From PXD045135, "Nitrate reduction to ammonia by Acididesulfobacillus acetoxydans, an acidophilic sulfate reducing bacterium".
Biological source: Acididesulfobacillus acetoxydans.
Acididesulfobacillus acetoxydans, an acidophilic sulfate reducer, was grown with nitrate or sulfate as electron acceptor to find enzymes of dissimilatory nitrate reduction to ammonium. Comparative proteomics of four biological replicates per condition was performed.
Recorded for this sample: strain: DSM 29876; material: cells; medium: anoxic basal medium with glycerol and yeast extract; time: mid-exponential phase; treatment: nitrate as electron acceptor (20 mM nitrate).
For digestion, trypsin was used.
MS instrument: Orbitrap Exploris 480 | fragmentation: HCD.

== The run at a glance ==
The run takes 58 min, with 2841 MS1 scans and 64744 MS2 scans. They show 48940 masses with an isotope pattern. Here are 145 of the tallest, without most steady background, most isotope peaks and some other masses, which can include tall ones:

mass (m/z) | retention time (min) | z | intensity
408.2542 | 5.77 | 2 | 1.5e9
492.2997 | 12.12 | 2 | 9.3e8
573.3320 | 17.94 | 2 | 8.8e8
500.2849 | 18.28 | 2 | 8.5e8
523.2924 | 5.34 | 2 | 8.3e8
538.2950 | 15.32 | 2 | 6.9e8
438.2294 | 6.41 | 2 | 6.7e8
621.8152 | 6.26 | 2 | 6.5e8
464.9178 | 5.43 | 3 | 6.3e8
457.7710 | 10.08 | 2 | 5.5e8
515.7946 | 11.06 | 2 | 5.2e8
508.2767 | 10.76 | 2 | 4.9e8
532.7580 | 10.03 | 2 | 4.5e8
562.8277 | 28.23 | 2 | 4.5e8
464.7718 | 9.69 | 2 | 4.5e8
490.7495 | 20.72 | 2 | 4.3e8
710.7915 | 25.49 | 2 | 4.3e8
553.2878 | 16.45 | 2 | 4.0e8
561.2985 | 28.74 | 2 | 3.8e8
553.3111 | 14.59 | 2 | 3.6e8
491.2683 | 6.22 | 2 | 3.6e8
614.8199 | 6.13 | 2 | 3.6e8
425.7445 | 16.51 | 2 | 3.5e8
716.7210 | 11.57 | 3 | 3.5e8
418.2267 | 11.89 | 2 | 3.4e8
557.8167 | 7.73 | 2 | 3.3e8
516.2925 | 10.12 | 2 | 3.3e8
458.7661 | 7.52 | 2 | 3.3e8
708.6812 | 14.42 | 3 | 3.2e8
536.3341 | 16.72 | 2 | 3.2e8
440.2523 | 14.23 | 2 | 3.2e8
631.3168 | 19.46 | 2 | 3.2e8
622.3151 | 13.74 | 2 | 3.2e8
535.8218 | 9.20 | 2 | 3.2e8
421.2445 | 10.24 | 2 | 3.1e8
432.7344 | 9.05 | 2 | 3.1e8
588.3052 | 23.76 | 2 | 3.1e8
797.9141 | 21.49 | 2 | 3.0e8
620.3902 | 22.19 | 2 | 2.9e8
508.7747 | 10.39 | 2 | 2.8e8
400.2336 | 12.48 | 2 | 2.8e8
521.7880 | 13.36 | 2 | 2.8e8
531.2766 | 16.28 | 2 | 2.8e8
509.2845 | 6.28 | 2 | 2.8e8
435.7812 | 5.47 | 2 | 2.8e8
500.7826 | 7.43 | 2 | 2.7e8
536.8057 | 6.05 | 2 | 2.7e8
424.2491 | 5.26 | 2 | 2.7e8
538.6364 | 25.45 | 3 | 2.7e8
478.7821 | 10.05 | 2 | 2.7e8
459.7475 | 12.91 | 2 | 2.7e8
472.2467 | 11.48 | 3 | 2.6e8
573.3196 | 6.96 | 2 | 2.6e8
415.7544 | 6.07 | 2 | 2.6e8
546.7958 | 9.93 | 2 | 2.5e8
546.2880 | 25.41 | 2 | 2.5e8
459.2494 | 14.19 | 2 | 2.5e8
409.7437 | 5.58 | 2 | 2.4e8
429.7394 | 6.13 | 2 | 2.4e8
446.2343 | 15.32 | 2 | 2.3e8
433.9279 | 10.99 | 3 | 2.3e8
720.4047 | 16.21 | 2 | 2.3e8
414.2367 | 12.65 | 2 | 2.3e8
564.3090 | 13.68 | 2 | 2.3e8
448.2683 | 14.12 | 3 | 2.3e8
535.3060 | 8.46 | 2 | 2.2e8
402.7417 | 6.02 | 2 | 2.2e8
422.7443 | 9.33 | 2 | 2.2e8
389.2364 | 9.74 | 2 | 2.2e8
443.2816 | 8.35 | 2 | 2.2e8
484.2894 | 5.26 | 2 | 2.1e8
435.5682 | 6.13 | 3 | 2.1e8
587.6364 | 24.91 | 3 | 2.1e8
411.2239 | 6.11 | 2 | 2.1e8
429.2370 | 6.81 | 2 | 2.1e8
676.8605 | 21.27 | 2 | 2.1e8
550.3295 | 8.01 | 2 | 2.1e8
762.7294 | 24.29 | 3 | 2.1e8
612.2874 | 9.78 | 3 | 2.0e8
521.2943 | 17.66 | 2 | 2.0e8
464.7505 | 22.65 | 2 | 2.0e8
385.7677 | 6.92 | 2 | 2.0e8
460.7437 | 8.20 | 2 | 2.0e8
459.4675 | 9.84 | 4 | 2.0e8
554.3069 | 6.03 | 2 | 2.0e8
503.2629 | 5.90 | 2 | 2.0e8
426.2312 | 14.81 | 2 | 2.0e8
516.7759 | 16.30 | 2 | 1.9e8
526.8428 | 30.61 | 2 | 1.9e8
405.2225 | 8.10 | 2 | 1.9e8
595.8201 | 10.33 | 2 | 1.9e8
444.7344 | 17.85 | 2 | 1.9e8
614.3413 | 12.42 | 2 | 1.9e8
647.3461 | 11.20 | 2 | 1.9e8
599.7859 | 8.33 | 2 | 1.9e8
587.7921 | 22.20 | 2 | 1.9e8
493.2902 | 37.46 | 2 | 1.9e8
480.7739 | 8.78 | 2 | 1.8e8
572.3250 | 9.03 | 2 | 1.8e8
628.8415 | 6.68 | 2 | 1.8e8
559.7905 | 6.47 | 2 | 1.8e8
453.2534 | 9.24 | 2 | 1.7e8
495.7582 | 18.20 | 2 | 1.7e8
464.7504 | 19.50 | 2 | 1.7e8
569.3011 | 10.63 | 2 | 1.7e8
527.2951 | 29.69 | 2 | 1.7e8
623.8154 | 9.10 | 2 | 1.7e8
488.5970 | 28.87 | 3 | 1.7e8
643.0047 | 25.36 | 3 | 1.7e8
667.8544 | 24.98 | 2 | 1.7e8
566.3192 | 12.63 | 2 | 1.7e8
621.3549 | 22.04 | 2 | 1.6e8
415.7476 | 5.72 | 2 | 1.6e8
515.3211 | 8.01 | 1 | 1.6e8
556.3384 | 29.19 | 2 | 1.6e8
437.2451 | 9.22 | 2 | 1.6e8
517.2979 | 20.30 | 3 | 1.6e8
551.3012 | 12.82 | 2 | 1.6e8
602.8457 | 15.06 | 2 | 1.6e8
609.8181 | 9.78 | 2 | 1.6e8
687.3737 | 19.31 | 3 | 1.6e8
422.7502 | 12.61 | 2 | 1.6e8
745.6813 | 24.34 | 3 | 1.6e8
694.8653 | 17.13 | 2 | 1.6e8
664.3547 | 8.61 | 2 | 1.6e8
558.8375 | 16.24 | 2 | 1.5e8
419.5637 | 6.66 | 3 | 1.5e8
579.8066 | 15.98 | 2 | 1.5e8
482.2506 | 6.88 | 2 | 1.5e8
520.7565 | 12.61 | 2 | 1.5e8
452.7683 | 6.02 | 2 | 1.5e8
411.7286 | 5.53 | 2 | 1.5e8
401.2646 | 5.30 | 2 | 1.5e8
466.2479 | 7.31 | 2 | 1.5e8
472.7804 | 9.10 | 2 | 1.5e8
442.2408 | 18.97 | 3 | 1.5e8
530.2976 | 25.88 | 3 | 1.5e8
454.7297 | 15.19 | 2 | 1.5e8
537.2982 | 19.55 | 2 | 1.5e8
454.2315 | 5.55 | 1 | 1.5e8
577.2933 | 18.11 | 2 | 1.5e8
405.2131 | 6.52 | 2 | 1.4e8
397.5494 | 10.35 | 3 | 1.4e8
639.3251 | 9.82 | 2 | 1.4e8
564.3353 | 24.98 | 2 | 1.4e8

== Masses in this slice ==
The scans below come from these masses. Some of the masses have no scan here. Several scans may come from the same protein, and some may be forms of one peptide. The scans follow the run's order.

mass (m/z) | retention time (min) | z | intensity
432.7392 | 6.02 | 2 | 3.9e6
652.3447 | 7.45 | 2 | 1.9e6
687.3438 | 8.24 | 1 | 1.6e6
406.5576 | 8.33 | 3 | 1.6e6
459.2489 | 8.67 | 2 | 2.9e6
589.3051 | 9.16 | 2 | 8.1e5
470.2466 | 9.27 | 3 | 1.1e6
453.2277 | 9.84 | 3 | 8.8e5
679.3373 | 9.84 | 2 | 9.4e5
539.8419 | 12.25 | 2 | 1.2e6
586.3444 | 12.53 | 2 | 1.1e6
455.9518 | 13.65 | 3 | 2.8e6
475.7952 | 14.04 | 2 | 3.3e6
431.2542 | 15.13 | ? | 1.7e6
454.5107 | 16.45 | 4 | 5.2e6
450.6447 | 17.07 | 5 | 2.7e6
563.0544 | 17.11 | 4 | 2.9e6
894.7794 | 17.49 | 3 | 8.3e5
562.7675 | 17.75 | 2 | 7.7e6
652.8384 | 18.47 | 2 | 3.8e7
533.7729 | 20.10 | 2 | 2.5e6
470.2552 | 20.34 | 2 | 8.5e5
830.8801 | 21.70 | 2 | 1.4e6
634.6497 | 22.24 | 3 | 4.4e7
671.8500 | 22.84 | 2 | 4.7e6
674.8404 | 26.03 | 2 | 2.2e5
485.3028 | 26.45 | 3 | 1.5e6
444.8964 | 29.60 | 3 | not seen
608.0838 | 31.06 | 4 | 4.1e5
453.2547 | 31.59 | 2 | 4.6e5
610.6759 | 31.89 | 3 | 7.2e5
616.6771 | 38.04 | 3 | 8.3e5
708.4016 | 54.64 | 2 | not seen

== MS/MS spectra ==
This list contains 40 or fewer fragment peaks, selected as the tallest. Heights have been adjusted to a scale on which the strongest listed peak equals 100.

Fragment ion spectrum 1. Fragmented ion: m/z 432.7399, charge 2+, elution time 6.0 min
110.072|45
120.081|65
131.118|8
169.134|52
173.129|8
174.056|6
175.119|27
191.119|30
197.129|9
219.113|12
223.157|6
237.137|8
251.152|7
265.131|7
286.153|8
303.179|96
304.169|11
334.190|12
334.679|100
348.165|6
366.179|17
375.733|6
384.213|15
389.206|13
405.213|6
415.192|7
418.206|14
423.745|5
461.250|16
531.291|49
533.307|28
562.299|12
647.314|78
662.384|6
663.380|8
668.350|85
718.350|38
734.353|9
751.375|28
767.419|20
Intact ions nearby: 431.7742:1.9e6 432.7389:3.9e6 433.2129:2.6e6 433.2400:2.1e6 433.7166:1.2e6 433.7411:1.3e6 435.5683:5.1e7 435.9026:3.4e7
Fragment annotation: 175.119 [y1]; 303.179 [y2]; 418.206 [y3]; 531.291 [y4]; 668.350 [y5]; 334.679 [y5 2+]; 767.419 [y6]; 384.213 [y6 2+]; 197.129 [b2]; 334.190 [b3]; 562.299 [b5]; 286.153 [y2-NH3]; 169.134 [a2]; 223.157 [internal-HL-CO]; 237.137 [internal-VH]; 251.152 [internal-HL]; 366.179 [internal-HLD]; 110.072 [H immonium]
Best candidate: PVHLDQR
Certainty: 0.99

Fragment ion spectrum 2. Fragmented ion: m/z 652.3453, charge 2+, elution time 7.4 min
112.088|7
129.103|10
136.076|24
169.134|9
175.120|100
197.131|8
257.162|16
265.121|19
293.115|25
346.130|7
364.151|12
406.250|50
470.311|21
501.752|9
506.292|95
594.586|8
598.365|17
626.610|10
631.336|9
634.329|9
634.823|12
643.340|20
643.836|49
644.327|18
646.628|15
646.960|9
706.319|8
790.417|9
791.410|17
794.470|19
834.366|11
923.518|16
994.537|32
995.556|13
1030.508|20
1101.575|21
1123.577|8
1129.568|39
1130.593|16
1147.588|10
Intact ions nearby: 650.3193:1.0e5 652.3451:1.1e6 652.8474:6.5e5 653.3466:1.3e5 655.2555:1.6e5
Fragment annotation: 175.120 [y1]; 470.311 [y4]; 598.365 [y5]; 406.250 [y7 2+]; 506.292 [y9 2+]; 293.115 [b2]; 364.151 [b3]; 706.319 [b6]; 1030.508 [b9]; 1129.568 [b10]; 257.162 [y2-NH3]; 794.470 [y7-NH3]; 923.518 [y8-NH3]; 994.537 [y9-NH3]; 1123.577 [y10-NH3]; 265.121 [a2]; 1101.575 [a10]; 643.340 [p-H2O 2+]; 643.836 [p-NH3 2+]; 169.134 [internal-PV-CO]; 197.131 [internal-PV]; 112.088 [R-NH3 immonium]; 136.076 [Y immonium]
Best candidate: YEAEGRQPVVR
Certainty: 0.99

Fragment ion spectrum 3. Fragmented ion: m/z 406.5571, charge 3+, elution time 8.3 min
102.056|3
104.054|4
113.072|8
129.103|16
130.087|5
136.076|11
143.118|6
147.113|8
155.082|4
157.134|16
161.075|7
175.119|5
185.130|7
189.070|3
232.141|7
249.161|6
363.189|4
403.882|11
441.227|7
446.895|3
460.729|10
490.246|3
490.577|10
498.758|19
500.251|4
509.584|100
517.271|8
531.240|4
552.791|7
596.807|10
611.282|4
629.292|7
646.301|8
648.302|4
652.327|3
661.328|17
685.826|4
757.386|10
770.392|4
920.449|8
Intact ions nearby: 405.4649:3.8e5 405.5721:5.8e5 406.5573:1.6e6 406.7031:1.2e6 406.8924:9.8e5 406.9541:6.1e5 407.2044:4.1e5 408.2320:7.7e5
Fragment annotation: 147.113 [y1]; 363.189 [y3]; 500.251 [y4]; 629.292 [y5]; 757.386 [y6]; 920.449 [y7]; 460.729 [y7 2+]; 517.271 [y8 2+]; 552.791 [y9 2+]; 185.130 [b2]; 129.103 [y1-H2O]; 130.087 [y1-NH3]; 611.282 [y5-H2O]; 157.134 [a2]; 102.056 [E immonium]; 136.076 [Y immonium]
Best candidate: LALYKEHTDK
Certainty: 0.99

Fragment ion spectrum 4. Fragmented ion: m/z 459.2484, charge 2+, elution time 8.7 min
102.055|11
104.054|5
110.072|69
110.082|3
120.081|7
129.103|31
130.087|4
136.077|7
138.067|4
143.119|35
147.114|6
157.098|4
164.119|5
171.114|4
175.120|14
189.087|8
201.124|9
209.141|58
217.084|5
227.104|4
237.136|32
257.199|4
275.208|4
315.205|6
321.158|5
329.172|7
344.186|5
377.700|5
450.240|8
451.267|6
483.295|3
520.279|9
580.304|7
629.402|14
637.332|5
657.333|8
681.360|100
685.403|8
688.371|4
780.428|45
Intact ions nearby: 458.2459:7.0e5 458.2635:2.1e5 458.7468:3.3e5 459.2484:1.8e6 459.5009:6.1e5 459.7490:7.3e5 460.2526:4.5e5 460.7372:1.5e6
Fragment annotation: 175.120 [y1]; 451.267 [y3]; 681.360 [y5]; 780.428 [y6]; 237.136 [b2]; 321.158 [y2-NH3]; 209.141 [a2]; 450.240 [p-H2O 2+]; 201.124 [internal-VT]; 102.055 [E immonium]; 110.072 [H immonium]; 136.077 [Y immonium]
Best candidate: HVTELYR
Certainty: 0.99

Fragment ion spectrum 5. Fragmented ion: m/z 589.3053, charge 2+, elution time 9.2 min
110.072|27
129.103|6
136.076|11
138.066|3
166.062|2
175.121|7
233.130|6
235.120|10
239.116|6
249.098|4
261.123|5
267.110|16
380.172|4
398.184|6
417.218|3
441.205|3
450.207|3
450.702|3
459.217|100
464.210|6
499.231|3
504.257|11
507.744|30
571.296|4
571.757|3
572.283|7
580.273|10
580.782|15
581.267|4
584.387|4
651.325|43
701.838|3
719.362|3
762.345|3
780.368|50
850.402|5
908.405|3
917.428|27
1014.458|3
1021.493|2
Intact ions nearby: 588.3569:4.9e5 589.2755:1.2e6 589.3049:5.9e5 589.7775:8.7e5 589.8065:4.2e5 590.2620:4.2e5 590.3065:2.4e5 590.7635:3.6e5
Fragment annotation: 175.121 [y1]; 908.405 [y8]; 1021.493 [y9]; 580.782 [p-NH3 2+]; 136.076 [Y immonium]
Best candidate: RLPEETGGYR
Certainty: 0.90
Likely interfering peptide: YPHEFSGGQR, 2+, precursor 589.28. Ions: 261.123 [b2]; 398.184 [b3]; 417.218 [y4]; 651.325 [y6]; 780.368 [y7]; 917.428 [y8]

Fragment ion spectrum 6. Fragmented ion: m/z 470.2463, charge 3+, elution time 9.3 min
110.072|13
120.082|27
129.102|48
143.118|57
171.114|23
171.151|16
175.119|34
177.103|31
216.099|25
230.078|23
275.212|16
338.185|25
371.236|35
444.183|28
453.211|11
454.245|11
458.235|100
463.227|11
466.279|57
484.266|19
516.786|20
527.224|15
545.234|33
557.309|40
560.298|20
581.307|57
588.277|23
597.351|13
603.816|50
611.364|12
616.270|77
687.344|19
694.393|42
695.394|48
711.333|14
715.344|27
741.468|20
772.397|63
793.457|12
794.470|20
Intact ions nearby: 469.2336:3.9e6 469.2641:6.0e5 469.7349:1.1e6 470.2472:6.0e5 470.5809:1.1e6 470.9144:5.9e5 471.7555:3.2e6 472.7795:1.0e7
Fragment annotation: 466.279 [y3]; 581.307 [y4]; 694.393 [y5]; 793.457 [y6]; 444.183 [b4]; 545.234 [b5]; 616.270 [b6]; 715.344 [b7]; 129.102 [y1-H2O]; 560.298 [y10-H2O 2+]; 527.224 [b5-H2O]; 463.227 [b9-H2O 2+]; 588.277 [a6]; 687.344 [a7]
Best candidate: RDGDTAVIDYRK
Certainty: 0.99

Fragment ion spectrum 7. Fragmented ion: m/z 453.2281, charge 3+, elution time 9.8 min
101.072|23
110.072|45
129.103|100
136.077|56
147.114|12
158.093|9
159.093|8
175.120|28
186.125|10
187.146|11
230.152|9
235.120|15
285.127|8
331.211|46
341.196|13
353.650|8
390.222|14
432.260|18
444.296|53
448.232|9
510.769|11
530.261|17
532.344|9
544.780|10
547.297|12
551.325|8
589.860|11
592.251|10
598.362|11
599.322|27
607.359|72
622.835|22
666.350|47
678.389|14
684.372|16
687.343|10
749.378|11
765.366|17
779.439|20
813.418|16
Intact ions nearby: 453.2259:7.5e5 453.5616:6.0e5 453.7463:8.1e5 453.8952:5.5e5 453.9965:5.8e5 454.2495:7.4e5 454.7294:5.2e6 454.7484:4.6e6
Fragment annotation: 175.120 [y1]; 331.211 [y3]; 444.296 [y4]; 607.359 [y5]; 158.093 [y1-NH3]; 101.072 [Q immonium]; 136.077 [Y immonium]
Best candidate: M[Oxidation]KEM[Oxidation]QAYIGVR
Certainty: 0.99

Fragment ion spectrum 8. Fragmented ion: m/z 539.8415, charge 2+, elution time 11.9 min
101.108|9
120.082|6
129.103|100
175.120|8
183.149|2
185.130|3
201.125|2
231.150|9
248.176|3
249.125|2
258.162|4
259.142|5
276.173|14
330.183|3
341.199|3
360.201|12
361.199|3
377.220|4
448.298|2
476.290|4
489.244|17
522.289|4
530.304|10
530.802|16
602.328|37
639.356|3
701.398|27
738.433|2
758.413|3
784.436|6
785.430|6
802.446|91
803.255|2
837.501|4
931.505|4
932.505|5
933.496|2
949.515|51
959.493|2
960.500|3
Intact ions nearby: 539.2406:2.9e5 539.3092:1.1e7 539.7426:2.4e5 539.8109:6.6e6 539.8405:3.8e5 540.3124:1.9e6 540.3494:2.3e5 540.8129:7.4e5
Fragment annotation: 175.120 [y1]; 639.356 [y5]; 738.433 [y6]; 837.501 [y7]; 361.199 [y6-NH3 2+]; 101.108 [a1]
Best candidate: KIVVHDLVR
Certainty: 0.90
Likely interfering peptide: KFTVIEANR, 2+, precursor 539.31. Ions: 276.173 [b2]; 360.201 [y3]; 377.220 [b3]; 476.290 [b4]; 489.244 [y4]; 602.328 [y5]; 701.398 [y6]; 802.446 [y7]; 949.515 [y8]

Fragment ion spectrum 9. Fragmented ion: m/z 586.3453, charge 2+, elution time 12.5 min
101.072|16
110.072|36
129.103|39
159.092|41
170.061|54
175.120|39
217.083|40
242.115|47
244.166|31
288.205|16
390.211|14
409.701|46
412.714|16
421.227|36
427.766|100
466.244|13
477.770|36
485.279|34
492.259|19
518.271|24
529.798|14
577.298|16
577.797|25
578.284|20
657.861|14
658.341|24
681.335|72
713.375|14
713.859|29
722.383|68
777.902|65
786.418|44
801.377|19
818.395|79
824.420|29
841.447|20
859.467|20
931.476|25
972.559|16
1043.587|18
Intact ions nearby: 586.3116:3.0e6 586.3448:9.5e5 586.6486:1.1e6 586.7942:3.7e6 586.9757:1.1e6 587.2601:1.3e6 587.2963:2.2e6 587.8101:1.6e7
Fragment annotation: 175.120 [y1]; 859.467 [y8]; 972.559 [y9]; 1043.587 [y10]; 841.447 [y8-H2O]; 421.227 [y8-H2O 2+]; 477.770 [y9-H2O 2+]
Best candidate: KAIELANAVSR
Certainty: 0.90

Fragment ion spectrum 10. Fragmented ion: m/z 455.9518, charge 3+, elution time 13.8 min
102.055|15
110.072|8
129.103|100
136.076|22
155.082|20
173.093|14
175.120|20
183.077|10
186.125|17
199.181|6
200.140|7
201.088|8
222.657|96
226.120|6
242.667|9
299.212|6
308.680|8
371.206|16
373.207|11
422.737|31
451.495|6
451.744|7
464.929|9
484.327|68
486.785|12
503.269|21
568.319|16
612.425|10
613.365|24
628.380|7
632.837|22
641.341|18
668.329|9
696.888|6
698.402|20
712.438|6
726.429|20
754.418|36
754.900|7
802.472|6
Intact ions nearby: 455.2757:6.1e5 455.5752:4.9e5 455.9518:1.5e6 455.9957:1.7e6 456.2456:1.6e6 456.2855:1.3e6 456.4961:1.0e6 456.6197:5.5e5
Fragment annotation: 175.120 [y1]; 484.327 [y4]; 242.667 [y4 2+]; 612.425 [y5]; 641.341 [b6]; 754.418 [b7]; 726.429 [a7]; 299.212 [internal-GLK]; 102.055 [E immonium]
Best candidate: GRLEQGLKPVIR
Certainty: 0.90

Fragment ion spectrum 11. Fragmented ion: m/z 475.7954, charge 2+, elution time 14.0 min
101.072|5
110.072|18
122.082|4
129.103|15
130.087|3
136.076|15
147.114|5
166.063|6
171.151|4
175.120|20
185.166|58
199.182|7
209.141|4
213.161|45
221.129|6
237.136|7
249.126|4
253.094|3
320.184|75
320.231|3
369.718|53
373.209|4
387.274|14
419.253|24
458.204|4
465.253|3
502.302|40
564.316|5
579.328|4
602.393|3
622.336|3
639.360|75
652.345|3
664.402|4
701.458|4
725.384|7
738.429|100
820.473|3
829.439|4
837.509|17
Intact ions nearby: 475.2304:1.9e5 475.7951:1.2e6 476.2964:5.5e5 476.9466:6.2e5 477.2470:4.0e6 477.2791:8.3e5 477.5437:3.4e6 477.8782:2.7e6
Compared with scan 8, the neutral mass is about 128.09 Da lighter. The peaks in common include scan 8's y1, y5 and y6.
Fragment annotation: 175.120 [y1]; 387.274 [y3]; 502.302 [y4]; 639.360 [y5]; 320.184 [y5 2+]; 738.429 [y6]; 369.718 [y6 2+]; 419.253 [y7 2+]; 213.161 [b2]; 564.316 [b5]; 622.336 [y5-NH3]; 820.473 [y7-NH3]; 185.166 [a2]; 209.141 [internal-VH-CO]; 237.136 [internal-VH]; 253.094 [internal-HD]; 110.072 [H immonium]
Best candidate: IVVHDLVR
Certainty: 0.99

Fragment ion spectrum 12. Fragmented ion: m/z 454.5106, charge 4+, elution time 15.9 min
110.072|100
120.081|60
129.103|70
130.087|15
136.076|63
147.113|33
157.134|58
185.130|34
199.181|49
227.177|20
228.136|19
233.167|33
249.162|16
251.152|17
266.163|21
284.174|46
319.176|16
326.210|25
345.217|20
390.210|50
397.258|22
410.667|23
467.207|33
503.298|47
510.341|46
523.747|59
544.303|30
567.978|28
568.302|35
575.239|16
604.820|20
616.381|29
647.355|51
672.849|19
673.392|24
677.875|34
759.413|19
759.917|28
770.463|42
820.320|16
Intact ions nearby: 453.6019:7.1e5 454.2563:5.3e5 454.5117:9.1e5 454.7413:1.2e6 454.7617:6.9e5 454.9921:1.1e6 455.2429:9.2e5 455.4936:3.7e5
Fragment annotation: 319.176 [y3]; 390.210 [y4]; 503.298 [y5]; 616.381 [y6]; 677.875 [y12 2+]; 759.413 [y13 2+]; 544.303 [y14 3+]; 567.978 [y15 3+]; 185.130 [b2]; 604.820 [y11-H2O 2+]; 157.134 [a2]; 110.072 [H immonium]; 136.076 [Y immonium]; 759.917 [y13 2+ M+1]
Best candidate: LALYKEHTDKLLASGR
Certainty: 0.99

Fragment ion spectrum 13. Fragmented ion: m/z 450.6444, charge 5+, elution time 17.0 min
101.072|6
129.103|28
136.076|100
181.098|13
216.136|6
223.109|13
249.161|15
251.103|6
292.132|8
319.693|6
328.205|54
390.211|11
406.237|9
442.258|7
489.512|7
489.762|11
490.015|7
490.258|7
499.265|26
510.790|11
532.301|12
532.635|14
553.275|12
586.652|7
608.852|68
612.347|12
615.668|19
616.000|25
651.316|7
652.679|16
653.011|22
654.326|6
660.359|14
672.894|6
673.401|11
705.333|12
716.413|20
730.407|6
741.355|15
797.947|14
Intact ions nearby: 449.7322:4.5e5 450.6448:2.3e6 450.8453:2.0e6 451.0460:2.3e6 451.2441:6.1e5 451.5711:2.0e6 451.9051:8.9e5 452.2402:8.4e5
Fragment annotation: 328.205 [y5 2+]; 442.258 [y7 2+]; 510.790 [y8 2+]; 608.852 [y10 2+]; 406.237 [y10 3+]; 672.894 [y11 2+]; 716.413 [y12 2+]; 797.947 [y13 2+]; 532.301 [y13 3+]; 586.652 [y14 3+]; 615.668 [y15 3+]; 319.693 [y5-NH3 2+]; 249.161 [a2]; 216.136 [internal-SK]; 223.109 [internal-SY-CO]; 251.103 [internal-SY]; 292.132 [internal-YQ]; 101.072 [Q immonium]; 136.076 [Y immonium]; 532.635 [y13 3+ M+1]; 616.000 [y15 3+ M+1]
Best candidate: IYQSYYSKPVHLDQRVPR
Certainty: 0.99
Likely interfering peptide: NRDLISTYTNR, 3+, precursor 451.57. Ions: 390.211 [y3]; 499.265 [b4]; 553.275 [y4]; 612.347 [b5]; 654.326 [y5]; 741.355 [y6]

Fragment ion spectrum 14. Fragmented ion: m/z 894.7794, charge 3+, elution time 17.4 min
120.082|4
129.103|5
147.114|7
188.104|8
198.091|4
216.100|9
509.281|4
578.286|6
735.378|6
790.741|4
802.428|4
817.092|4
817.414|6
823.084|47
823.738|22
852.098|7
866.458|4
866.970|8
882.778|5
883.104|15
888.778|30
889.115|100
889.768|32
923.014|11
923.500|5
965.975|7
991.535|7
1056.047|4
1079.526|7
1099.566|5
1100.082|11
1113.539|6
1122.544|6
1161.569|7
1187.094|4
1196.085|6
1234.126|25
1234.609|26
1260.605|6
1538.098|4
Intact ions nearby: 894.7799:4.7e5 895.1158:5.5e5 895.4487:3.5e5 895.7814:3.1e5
Fragment annotation: 147.114 [y1]; 509.281 [y4]; 735.378 [y6]; 802.428 [y14 2+]; 866.458 [y15 2+]; 923.014 [y16 2+]; 991.535 [y17 2+]; 1056.047 [y18 2+]; 1099.566 [y19 2+]; 1234.126 [y22 2+]; 823.084 [y22 3+]; 852.098 [y23 3+]; 216.100 [b2]; 129.103 [y1-H2O]; 198.091 [b2-H2O]; 965.975 [b18-NH3 2+]; 1122.544 [b21-NH3 2+]; 1196.085 [b22-NH3 2+]; 188.104 [a2]; 888.778 [p-H2O 3+]; 889.115 [p-NH3 3+]; 120.082 [F immonium]
Best candidate: QSPGDSEHLQVSQTSRPIPESFQK
Certainty: 0.90

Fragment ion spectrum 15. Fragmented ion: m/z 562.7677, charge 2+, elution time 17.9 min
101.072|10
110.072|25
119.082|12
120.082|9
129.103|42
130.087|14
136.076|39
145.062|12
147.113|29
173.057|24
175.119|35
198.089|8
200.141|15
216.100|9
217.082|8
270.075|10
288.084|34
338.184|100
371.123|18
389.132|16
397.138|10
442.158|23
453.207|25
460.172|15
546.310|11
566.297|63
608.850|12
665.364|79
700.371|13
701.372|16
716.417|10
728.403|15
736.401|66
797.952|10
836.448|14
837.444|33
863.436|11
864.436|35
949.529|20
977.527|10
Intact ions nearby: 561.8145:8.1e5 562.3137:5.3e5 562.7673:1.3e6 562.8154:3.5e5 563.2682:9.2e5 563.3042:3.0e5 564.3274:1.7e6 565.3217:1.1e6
Fragment annotation: 175.119 [y1]; 338.184 [y2]; 453.207 [y3]; 566.297 [y4]; 665.364 [y5]; 736.401 [y6]; 837.444 [y7]; 173.057 [b2]; 288.084 [b3]; 389.132 [b4]; 460.172 [b5]; 270.075 [b3-H2O]; 371.123 [b4-H2O]; 442.158 [b5-H2O]; 145.062 [a2]; 217.082 [internal-DT]; 136.076 [Y immonium]
Best candidate: DGDTAVIDYR
Certainty: 0.99

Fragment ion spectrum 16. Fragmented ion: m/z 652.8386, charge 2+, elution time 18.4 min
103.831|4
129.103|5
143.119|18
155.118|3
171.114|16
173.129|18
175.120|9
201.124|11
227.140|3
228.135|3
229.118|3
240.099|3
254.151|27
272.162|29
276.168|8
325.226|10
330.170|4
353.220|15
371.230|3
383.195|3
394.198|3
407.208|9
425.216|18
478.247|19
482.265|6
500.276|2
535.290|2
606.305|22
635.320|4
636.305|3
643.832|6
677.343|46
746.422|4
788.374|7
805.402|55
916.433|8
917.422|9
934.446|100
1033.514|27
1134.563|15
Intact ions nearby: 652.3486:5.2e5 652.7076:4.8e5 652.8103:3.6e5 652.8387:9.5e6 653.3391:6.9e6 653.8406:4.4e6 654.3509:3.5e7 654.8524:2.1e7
Fragment annotation: 175.120 [y1]; 276.168 [y2]; 407.208 [y3]; 478.247 [y4]; 606.305 [y5]; 677.343 [y6]; 805.402 [y7]; 934.446 [y8]; 1033.514 [y9]; 1134.563 [y10]; 171.114 [b2]; 272.162 [b3]; 371.230 [b4]; 500.276 [b5]; 330.170 [y6-H2O 2+]; 788.374 [y7-NH3]; 394.198 [y7-H2O 2+]; 916.433 [y8-H2O]; 917.422 [y8-NH3]; 254.151 [b3-H2O]; 353.220 [b4-H2O]; 482.265 [b5-H2O]; 143.119 [a2]; 643.832 [p-H2O 2+]; 173.129 [internal-TV-CO]; 201.124 [internal-TV]; 229.118 [internal-VE]
Best candidate: GLTVEQAQAMTR
Certainty: 0.99

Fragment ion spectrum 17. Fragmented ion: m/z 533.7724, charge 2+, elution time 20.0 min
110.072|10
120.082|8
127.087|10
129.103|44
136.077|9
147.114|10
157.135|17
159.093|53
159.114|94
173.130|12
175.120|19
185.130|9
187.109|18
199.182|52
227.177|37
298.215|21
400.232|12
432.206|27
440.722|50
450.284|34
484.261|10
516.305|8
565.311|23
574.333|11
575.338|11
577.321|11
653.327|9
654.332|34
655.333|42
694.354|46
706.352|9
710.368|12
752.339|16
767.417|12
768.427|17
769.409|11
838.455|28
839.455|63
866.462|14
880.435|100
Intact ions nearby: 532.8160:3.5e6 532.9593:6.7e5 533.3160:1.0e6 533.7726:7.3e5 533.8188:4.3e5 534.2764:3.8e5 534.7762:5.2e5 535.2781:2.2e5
Fragment annotation: 147.114 [y1]; 450.284 [y3]; 565.311 [y4]; 694.354 [y5]; 880.435 [y6]; 440.722 [y6 2+]; 187.109 [b2]; 129.103 [y1-H2O]; 432.206 [y6-NH3 2+]; 159.114 [a2]; 120.082 [F immonium]; 159.093 [W immonium]
Best candidate: SVWEDFRK
Certainty: 0.99

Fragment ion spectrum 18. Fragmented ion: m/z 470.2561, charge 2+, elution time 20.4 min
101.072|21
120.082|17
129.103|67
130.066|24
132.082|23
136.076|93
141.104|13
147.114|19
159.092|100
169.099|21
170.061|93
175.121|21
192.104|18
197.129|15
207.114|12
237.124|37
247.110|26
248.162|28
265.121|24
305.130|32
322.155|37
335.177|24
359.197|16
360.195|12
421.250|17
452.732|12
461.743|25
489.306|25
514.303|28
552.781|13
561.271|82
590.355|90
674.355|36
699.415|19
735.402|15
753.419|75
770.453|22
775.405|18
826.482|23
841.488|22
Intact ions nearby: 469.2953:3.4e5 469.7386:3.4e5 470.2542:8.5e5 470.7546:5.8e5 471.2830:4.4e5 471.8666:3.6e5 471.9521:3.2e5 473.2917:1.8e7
Fragment annotation: 147.114 [y1]; 248.162 [y2]; 489.306 [y4]; 590.355 [y5]; 753.419 [y6]; 129.103 [y1-H2O]; 359.197 [y3-NH3]; 735.402 [y6-H2O]; 322.155 [a2]; 461.743 [p-NH3 2+]; 101.072 [Q immonium]; 136.076 [Y immonium]; 159.092 [W immonium]
Best candidate: WYTLQTK
Certainty: 0.99

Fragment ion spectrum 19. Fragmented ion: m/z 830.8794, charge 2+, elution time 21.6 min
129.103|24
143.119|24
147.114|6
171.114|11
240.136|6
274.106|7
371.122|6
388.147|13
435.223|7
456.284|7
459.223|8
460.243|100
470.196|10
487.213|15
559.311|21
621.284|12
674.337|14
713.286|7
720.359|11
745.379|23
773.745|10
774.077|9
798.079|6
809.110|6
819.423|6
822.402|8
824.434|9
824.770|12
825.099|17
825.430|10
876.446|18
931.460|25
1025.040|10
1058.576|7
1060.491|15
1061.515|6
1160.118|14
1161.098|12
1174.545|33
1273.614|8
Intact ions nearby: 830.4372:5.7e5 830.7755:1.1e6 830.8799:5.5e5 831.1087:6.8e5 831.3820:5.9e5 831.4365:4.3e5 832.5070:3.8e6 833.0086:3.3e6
Fragment annotation: 147.114 [y1]; 460.243 [y4]; 559.311 [y5]; 674.337 [y6]; 745.379 [y7]; 931.460 [y8]; 1060.491 [y9]; 1174.545 [y10]; 1273.614 [y11]; 274.106 [b3]; 388.147 [b4]; 487.213 [b5]; 129.103 [y1-H2O]; 371.122 [b4-NH3]; 470.196 [b5-NH3]; 713.286 [b7-NH3]; 459.223 [a5]
Best candidate: SGENVNEWADVPSEK
Certainty: 0.99
Likely interfering peptide: AVNGVNFRLEKGQSLGVVGESGSGK, 3+, precursor 830.45. Ions: 171.114 [b2]; 435.223 [y5]; 621.284 [y7]; 720.359 [y8]; 819.423 [y9]; 876.446 [y10]

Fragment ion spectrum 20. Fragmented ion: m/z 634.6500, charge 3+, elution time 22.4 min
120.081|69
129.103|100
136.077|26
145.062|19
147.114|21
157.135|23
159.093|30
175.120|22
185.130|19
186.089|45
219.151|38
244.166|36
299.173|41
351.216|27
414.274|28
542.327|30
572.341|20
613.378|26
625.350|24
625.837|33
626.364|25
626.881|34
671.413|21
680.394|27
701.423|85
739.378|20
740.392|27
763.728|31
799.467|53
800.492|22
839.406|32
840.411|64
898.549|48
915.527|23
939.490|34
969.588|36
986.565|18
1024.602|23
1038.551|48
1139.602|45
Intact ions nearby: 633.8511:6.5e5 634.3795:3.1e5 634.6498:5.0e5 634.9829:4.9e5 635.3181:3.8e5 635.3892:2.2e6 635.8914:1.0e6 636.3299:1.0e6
Against scan 19, the neutral mass is about 241.18 Da heavier. Shared peaks include that scan's y1. Shifted by that mass: scan 19's y4 to 701.423 (y6 here), y5 to 800.492 (y7 here), y6 to 915.527 (y8 here), y7 to 986.565 (y9 here).
Fragment annotation: 147.114 [y1]; 701.423 [y6]; 351.216 [y6 2+]; 800.492 [y7]; 915.527 [y8]; 986.565 [y9]; 145.062 [b2]; 129.103 [y1-H2O]; 159.093 [W immonium]
Best candidate: SGENVNEWADVPSEKLK
Certainty: 0.90

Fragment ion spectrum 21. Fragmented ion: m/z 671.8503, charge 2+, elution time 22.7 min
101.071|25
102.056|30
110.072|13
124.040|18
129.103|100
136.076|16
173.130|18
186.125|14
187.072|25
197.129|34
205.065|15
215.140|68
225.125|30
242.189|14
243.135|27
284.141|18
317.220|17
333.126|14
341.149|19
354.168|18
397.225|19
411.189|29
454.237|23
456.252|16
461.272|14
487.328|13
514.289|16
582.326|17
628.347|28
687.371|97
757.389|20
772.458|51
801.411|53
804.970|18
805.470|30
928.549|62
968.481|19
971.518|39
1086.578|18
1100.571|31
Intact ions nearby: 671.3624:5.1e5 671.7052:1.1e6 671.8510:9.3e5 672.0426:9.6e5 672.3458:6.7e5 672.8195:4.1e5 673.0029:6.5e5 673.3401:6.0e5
Fragment annotation: 461.272 [y4]; 687.371 [y6]; 801.411 [y7]; 971.518 [y9]; 1100.571 [y10]; 243.135 [b2]; 225.125 [b2-H2O]; 354.168 [b3-H2O]; 411.189 [b4-H2O]; 102.056 [a1]; 215.140 [a2]; 341.149 [internal-NPE]; 582.326 [internal-PENLK]
Best candidate: ELEGLNPENLKS
Certainty: 0.90
Likely interfering peptide: GKTQENVQTVGVGDIAVVAK, 3+, precursor 671.71. Ions: 186.125 [b2]; 317.220 [y3]; 487.328 [y5]; 757.389 [b7]; 772.458 [y8]; 928.549 [y10]

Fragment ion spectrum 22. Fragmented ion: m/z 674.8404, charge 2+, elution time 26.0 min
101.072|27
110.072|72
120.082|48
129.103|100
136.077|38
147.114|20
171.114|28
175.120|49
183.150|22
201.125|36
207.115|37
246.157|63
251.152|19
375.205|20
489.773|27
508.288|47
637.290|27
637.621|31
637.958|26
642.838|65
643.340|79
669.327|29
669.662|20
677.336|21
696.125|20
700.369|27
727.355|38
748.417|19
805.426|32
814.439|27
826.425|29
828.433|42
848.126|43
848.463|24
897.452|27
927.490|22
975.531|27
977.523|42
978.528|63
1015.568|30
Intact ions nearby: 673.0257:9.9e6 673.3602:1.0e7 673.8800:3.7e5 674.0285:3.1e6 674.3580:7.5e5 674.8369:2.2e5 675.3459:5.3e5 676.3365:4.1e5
Fragment annotation: 175.120 [y1]; 677.336 [y5]; 805.426 [y6]; 1015.568 [y8]; 508.288 [y8 2+]; 897.452 [b8-NH3]; 642.838 [p-CH4SO 2+]; 643.340 [p-CH4SO 2+ M+1]
Best candidate: AM[Oxidation]DPLKELMER
Certainty: 0.90

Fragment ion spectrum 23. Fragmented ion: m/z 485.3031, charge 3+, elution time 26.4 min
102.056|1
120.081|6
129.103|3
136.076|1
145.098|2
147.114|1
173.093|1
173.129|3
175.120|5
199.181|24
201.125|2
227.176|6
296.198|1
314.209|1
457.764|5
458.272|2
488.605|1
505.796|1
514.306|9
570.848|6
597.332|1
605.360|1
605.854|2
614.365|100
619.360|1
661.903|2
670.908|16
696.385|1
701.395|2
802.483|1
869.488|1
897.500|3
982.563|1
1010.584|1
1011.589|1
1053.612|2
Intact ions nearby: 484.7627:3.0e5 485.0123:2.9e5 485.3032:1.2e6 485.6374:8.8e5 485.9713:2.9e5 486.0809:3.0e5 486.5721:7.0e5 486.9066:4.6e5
Fragment annotation: 175.120 [y1]; 701.395 [y6]; 457.764 [y8 2+]; 514.306 [y9 2+]; 570.848 [y10 2+]; 614.365 [y11 2+]; 670.908 [y12 2+]; 227.176 [b2]; 314.209 [b3]; 897.500 [y8-NH3]; 1010.584 [y9-NH3]; 505.796 [y9-NH3 2+]; 605.360 [y11-H2O 2+]; 605.854 [y11-NH3 2+]; 661.903 [y12-H2O 2+]; 296.198 [b3-H2O]; 199.181 [a2]; 173.129 [internal-IS-CO]; 201.125 [internal-IS]; 102.056 [E immonium]; 1011.589 [y9-NH3 M+1]
Best candidate: IISLLGRENVLAR
Certainty: 0.99

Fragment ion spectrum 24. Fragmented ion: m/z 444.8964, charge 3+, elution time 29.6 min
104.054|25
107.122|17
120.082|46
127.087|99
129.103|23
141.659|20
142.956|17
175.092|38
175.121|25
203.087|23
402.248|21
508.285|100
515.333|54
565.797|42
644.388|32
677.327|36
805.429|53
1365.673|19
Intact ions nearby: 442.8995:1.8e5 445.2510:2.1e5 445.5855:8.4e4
Relative to scan 22, this peptide measures about 16.00 Da lighter. Shared peaks include scan 22's y1, y5, y6 and y8 2+.
Fragment annotation: 175.121 [y1]; 677.327 [y5]; 805.429 [y6]; 508.285 [y8 2+]; 565.797 [y9 2+]; 203.087 [b2]; 175.092 [a2]; 104.054 [M immonium]
Best candidate: AMDPLKELMER
Certainty: 0.99

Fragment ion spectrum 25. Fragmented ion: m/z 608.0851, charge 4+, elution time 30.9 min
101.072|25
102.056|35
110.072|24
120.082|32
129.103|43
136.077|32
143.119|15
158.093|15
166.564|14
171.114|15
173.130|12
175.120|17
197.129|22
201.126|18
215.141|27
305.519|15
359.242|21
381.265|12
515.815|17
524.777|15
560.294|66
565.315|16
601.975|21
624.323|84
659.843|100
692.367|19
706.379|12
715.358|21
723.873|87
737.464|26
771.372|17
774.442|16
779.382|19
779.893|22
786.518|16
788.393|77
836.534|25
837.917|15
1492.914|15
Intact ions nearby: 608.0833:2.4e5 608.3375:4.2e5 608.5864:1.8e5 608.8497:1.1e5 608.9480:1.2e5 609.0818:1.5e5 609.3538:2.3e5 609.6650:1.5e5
Fragment annotation: 175.120 [y1]; 359.242 [y3]; 524.777 [y8 2+]; 560.294 [y9 2+]; 624.323 [y10 2+]; 659.843 [y11 2+]; 723.873 [y12 2+]; 788.393 [y13 2+]; 158.093 [y1-NH3]; 715.358 [y12-NH3 2+]; 779.382 [y13-H2O 2+]; 737.464 [b7-H2O]; 836.534 [b8-H2O]; 102.056 [a1]; 215.141 [a2]; 143.119 [internal-GL-CO]; 171.114 [internal-GL]; 173.130 [internal-TV-CO]; 201.126 [internal-TV]; 101.072 [Q immonium]
Best candidate: EILKGLTVEQAQAMTRWDLAR
Certainty: 0.90

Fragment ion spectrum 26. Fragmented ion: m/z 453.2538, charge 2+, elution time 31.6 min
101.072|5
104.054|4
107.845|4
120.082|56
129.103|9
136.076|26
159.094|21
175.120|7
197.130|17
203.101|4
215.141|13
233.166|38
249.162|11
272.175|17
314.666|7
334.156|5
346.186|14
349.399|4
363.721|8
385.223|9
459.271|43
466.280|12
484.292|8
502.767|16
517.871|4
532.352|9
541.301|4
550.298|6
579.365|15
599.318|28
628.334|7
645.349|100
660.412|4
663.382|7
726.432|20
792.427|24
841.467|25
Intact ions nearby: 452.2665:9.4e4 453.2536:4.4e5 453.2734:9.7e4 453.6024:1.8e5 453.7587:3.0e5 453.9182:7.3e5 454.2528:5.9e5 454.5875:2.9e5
Fragment annotation: 175.120 [y1]; 346.186 [y3]; 459.271 [y4]; 645.349 [y5]; 792.427 [y6]; 314.666 [y5-NH3 2+]; 233.166 [a2]; 334.156 [internal-FW]; 120.082 [F immonium]; 159.094 [W immonium]
Best candidate: LFWLNGR
Certainty: 0.99
Likely interfering peptide: EILYDFLYRK, 3+, precursor 453.92. Ions: 466.280 [y3]; 579.365 [y4]; 726.432 [y5]; 841.467 [y6]

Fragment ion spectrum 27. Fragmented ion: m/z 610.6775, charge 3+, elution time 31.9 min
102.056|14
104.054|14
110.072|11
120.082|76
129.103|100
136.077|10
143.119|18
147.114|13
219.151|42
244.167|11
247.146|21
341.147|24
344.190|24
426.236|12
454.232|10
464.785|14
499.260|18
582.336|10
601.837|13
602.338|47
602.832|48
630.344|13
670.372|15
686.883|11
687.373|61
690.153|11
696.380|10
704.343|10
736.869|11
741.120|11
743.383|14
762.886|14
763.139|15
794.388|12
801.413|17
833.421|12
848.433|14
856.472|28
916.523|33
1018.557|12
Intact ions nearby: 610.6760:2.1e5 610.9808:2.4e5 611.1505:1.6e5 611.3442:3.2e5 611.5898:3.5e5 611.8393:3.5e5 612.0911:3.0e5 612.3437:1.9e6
Fragment annotation: 687.373 [y6]; 344.190 [y6 2+]; 801.413 [y7]; 247.146 [b2]; 916.523 [b8]; 219.151 [a2]; 341.147 [internal-NPE]; 454.232 [internal-LNPE]; 102.056 [E immonium]; 120.082 [F immonium]
Best candidate: FVLKELEGLNPENLKS
Certainty: 0.90

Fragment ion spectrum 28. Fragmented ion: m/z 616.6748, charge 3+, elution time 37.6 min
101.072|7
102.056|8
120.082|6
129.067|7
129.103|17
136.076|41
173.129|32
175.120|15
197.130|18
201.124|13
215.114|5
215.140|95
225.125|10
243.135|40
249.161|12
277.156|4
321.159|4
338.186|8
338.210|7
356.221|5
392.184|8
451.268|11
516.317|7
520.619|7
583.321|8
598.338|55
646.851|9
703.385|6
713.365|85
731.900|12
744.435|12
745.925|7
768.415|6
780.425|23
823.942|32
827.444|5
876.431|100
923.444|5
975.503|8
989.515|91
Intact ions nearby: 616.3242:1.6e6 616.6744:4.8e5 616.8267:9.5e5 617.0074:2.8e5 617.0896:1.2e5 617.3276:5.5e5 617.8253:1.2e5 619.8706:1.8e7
Fragment annotation: 175.120 [y1]; 646.851 [y11 2+]; 703.385 [y12 2+]; 731.900 [y13 2+]; 780.425 [y14 2+]; 520.619 [y14 3+]; 823.942 [y15 2+]; 201.124 [b2]; 356.221 [y6-H2O 2+]; 173.129 [a2]; 102.056 [E immonium]; 120.082 [F immonium]
Best candidate: TVSPGLFEVMGVLGRER as its M+1 isotope
Certainty: 0.90

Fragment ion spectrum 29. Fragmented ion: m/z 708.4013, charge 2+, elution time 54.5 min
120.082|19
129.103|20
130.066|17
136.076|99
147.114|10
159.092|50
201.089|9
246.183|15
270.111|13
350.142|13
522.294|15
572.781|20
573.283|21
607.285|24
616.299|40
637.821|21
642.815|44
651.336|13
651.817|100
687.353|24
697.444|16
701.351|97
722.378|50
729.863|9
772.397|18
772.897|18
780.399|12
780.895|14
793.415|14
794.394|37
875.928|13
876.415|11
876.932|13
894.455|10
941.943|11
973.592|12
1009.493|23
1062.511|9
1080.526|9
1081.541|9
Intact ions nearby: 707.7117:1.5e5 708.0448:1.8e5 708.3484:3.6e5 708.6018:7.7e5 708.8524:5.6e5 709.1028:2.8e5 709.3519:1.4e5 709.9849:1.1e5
Fragment annotation: 147.114 [y1]; 246.183 [y2]; 701.351 [b7]; 129.103 [y1-H2O]; 697.444 [y6-H2O]
Best candidate: EIVGSSQAIERVK
Certainty: 0.60
Likely interfering peptide: AGGRIPENPHDSAVWYADTAAEFEVK, 4+, precursor 708.35. Ions: 522.294 [y4]; 651.336 [y5]; 722.378 [y6]; 793.415 [y7]; 1009.493 [y9]; 1080.526 [y10]

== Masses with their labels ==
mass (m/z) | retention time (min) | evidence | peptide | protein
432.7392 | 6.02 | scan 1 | PVHLDQR | Peptidase M29 aminopeptidase II (A0A8S0W925)
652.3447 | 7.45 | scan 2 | YEAEGRQPVVR | gltX
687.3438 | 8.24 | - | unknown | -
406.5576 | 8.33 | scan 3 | LALYKEHTDK | gltX
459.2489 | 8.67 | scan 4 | HVTELYR | Arginine utilization regulatory protein RocR (A0A8S0WMF0)
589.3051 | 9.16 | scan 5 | RLPEETGGYR | Arginine utilization regulatory protein RocR (A0A8S0WMF0)
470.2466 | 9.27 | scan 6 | RDGDTAVIDYRK | gltX
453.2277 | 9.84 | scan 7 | M[Oxidation]KEM[Oxidation]QAYIGVR | Peptidase M29 aminopeptidase II (A0A8S0W925)
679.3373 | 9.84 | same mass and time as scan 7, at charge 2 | M[Oxidation]KEM[Oxidation]QAYIGVR | Peptidase M29 aminopeptidase II (A0A8S0W925)
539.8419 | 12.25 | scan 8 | KIVVHDLVR | gltX
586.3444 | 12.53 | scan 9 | KAIELANAVSR | HTH-type transcriptional regulatory protein TyrR (A0A8S0WEW3)
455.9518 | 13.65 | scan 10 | GRLEQGLKPVIR | gltX
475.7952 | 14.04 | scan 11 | IVVHDLVR | gltX
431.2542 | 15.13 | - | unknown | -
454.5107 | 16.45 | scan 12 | LALYKEHTDKLLASGR | gltX
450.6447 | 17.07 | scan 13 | IYQSYYSKPVHLDQRVPR | Peptidase M29 aminopeptidase II (A0A8S0W925)
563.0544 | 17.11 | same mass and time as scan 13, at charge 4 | IYQSYYSKPVHLDQRVPR | Peptidase M29 aminopeptidase II (A0A8S0W925)
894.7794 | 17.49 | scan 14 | QSPGDSEHLQVSQTSRPIPESFQK | Arginine utilization regulatory protein RocR (A0A8S0WMF0)
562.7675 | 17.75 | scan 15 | DGDTAVIDYR | gltX
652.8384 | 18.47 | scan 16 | GLTVEQAQAMTR | Peptidase M29 aminopeptidase II (A0A8S0W925)
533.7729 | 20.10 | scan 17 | SVWEDFRK | Type-4 uracil-DNA glycosylase (A0A8S0WH84)
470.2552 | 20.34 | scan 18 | WYTLQTK | Arginine utilization regulatory protein RocR (A0A8S0WMF0)
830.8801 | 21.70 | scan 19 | SGENVNEWADVPSEK | Peptidase M29 aminopeptidase II (A0A8S0W925)
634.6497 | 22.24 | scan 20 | SGENVNEWADVPSEKLK | Peptidase M29 aminopeptidase II (A0A8S0W925)
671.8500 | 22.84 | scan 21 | ELEGLNPENLKS | Peptidase M29 aminopeptidase II (A0A8S0W925)
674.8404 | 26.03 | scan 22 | AM[Oxidation]DPLKELMER | Peptidase M29 aminopeptidase II (A0A8S0W925)
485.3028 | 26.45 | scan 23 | IISLLGRENVLAR | gltX
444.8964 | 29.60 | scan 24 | AMDPLKELMER | Peptidase M29 aminopeptidase II (A0A8S0W925)
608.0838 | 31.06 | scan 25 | EILKGLTVEQAQAMTRWDLAR | Peptidase M29 aminopeptidase II (A0A8S0W925)
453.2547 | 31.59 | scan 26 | LFWLNGR | gltX
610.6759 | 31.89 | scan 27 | FVLKELEGLNPENLKS | Peptidase M29 aminopeptidase II (A0A8S0W925)
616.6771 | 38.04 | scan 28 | TVSPGLFEVMGVLGRER as its M+1 isotope | gltX
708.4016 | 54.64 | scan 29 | EIVGSSQAIERVK (uncertain) | HTH-type transcriptional regulatory protein TyrR (A0A8S0WEW3), if the peptide is right

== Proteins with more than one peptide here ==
- Scans 1, 7, 13, 16, 19, 20, 21, 22, 24, 25 and 27: 10 peptides of Peptidase M29 aminopeptidase II (DEACI_1959, A0A8S0W925). These scans cover residues 64-130, 172-182 and 357-372 of its 372 residues.
- Scans 2, 3, 6, 8, 11, 12, 15 and 23: 8 peptides of Glutamate--tRNA ligase (gltX, A0A8S0W6P9). These scans cover residues 87-102, 144-154, 162-170, 254-265 and 465-477 of its 490 residues.
- Scans 4, 5, 14 and 18: 4 peptides of Arginine utilization regulatory protein RocR (DEACI_1137, A0A8S0WMF0). These scans cover residues 69-85 and 146-176 of its 570 residues.
- Scans 10, 26 and 28: 3 peptides of Glutamate--tRNA ligase (gltX, A0A8S0XXG8). These scans cover residues 144-155, 319-325 and 458-474 of its 496 residues.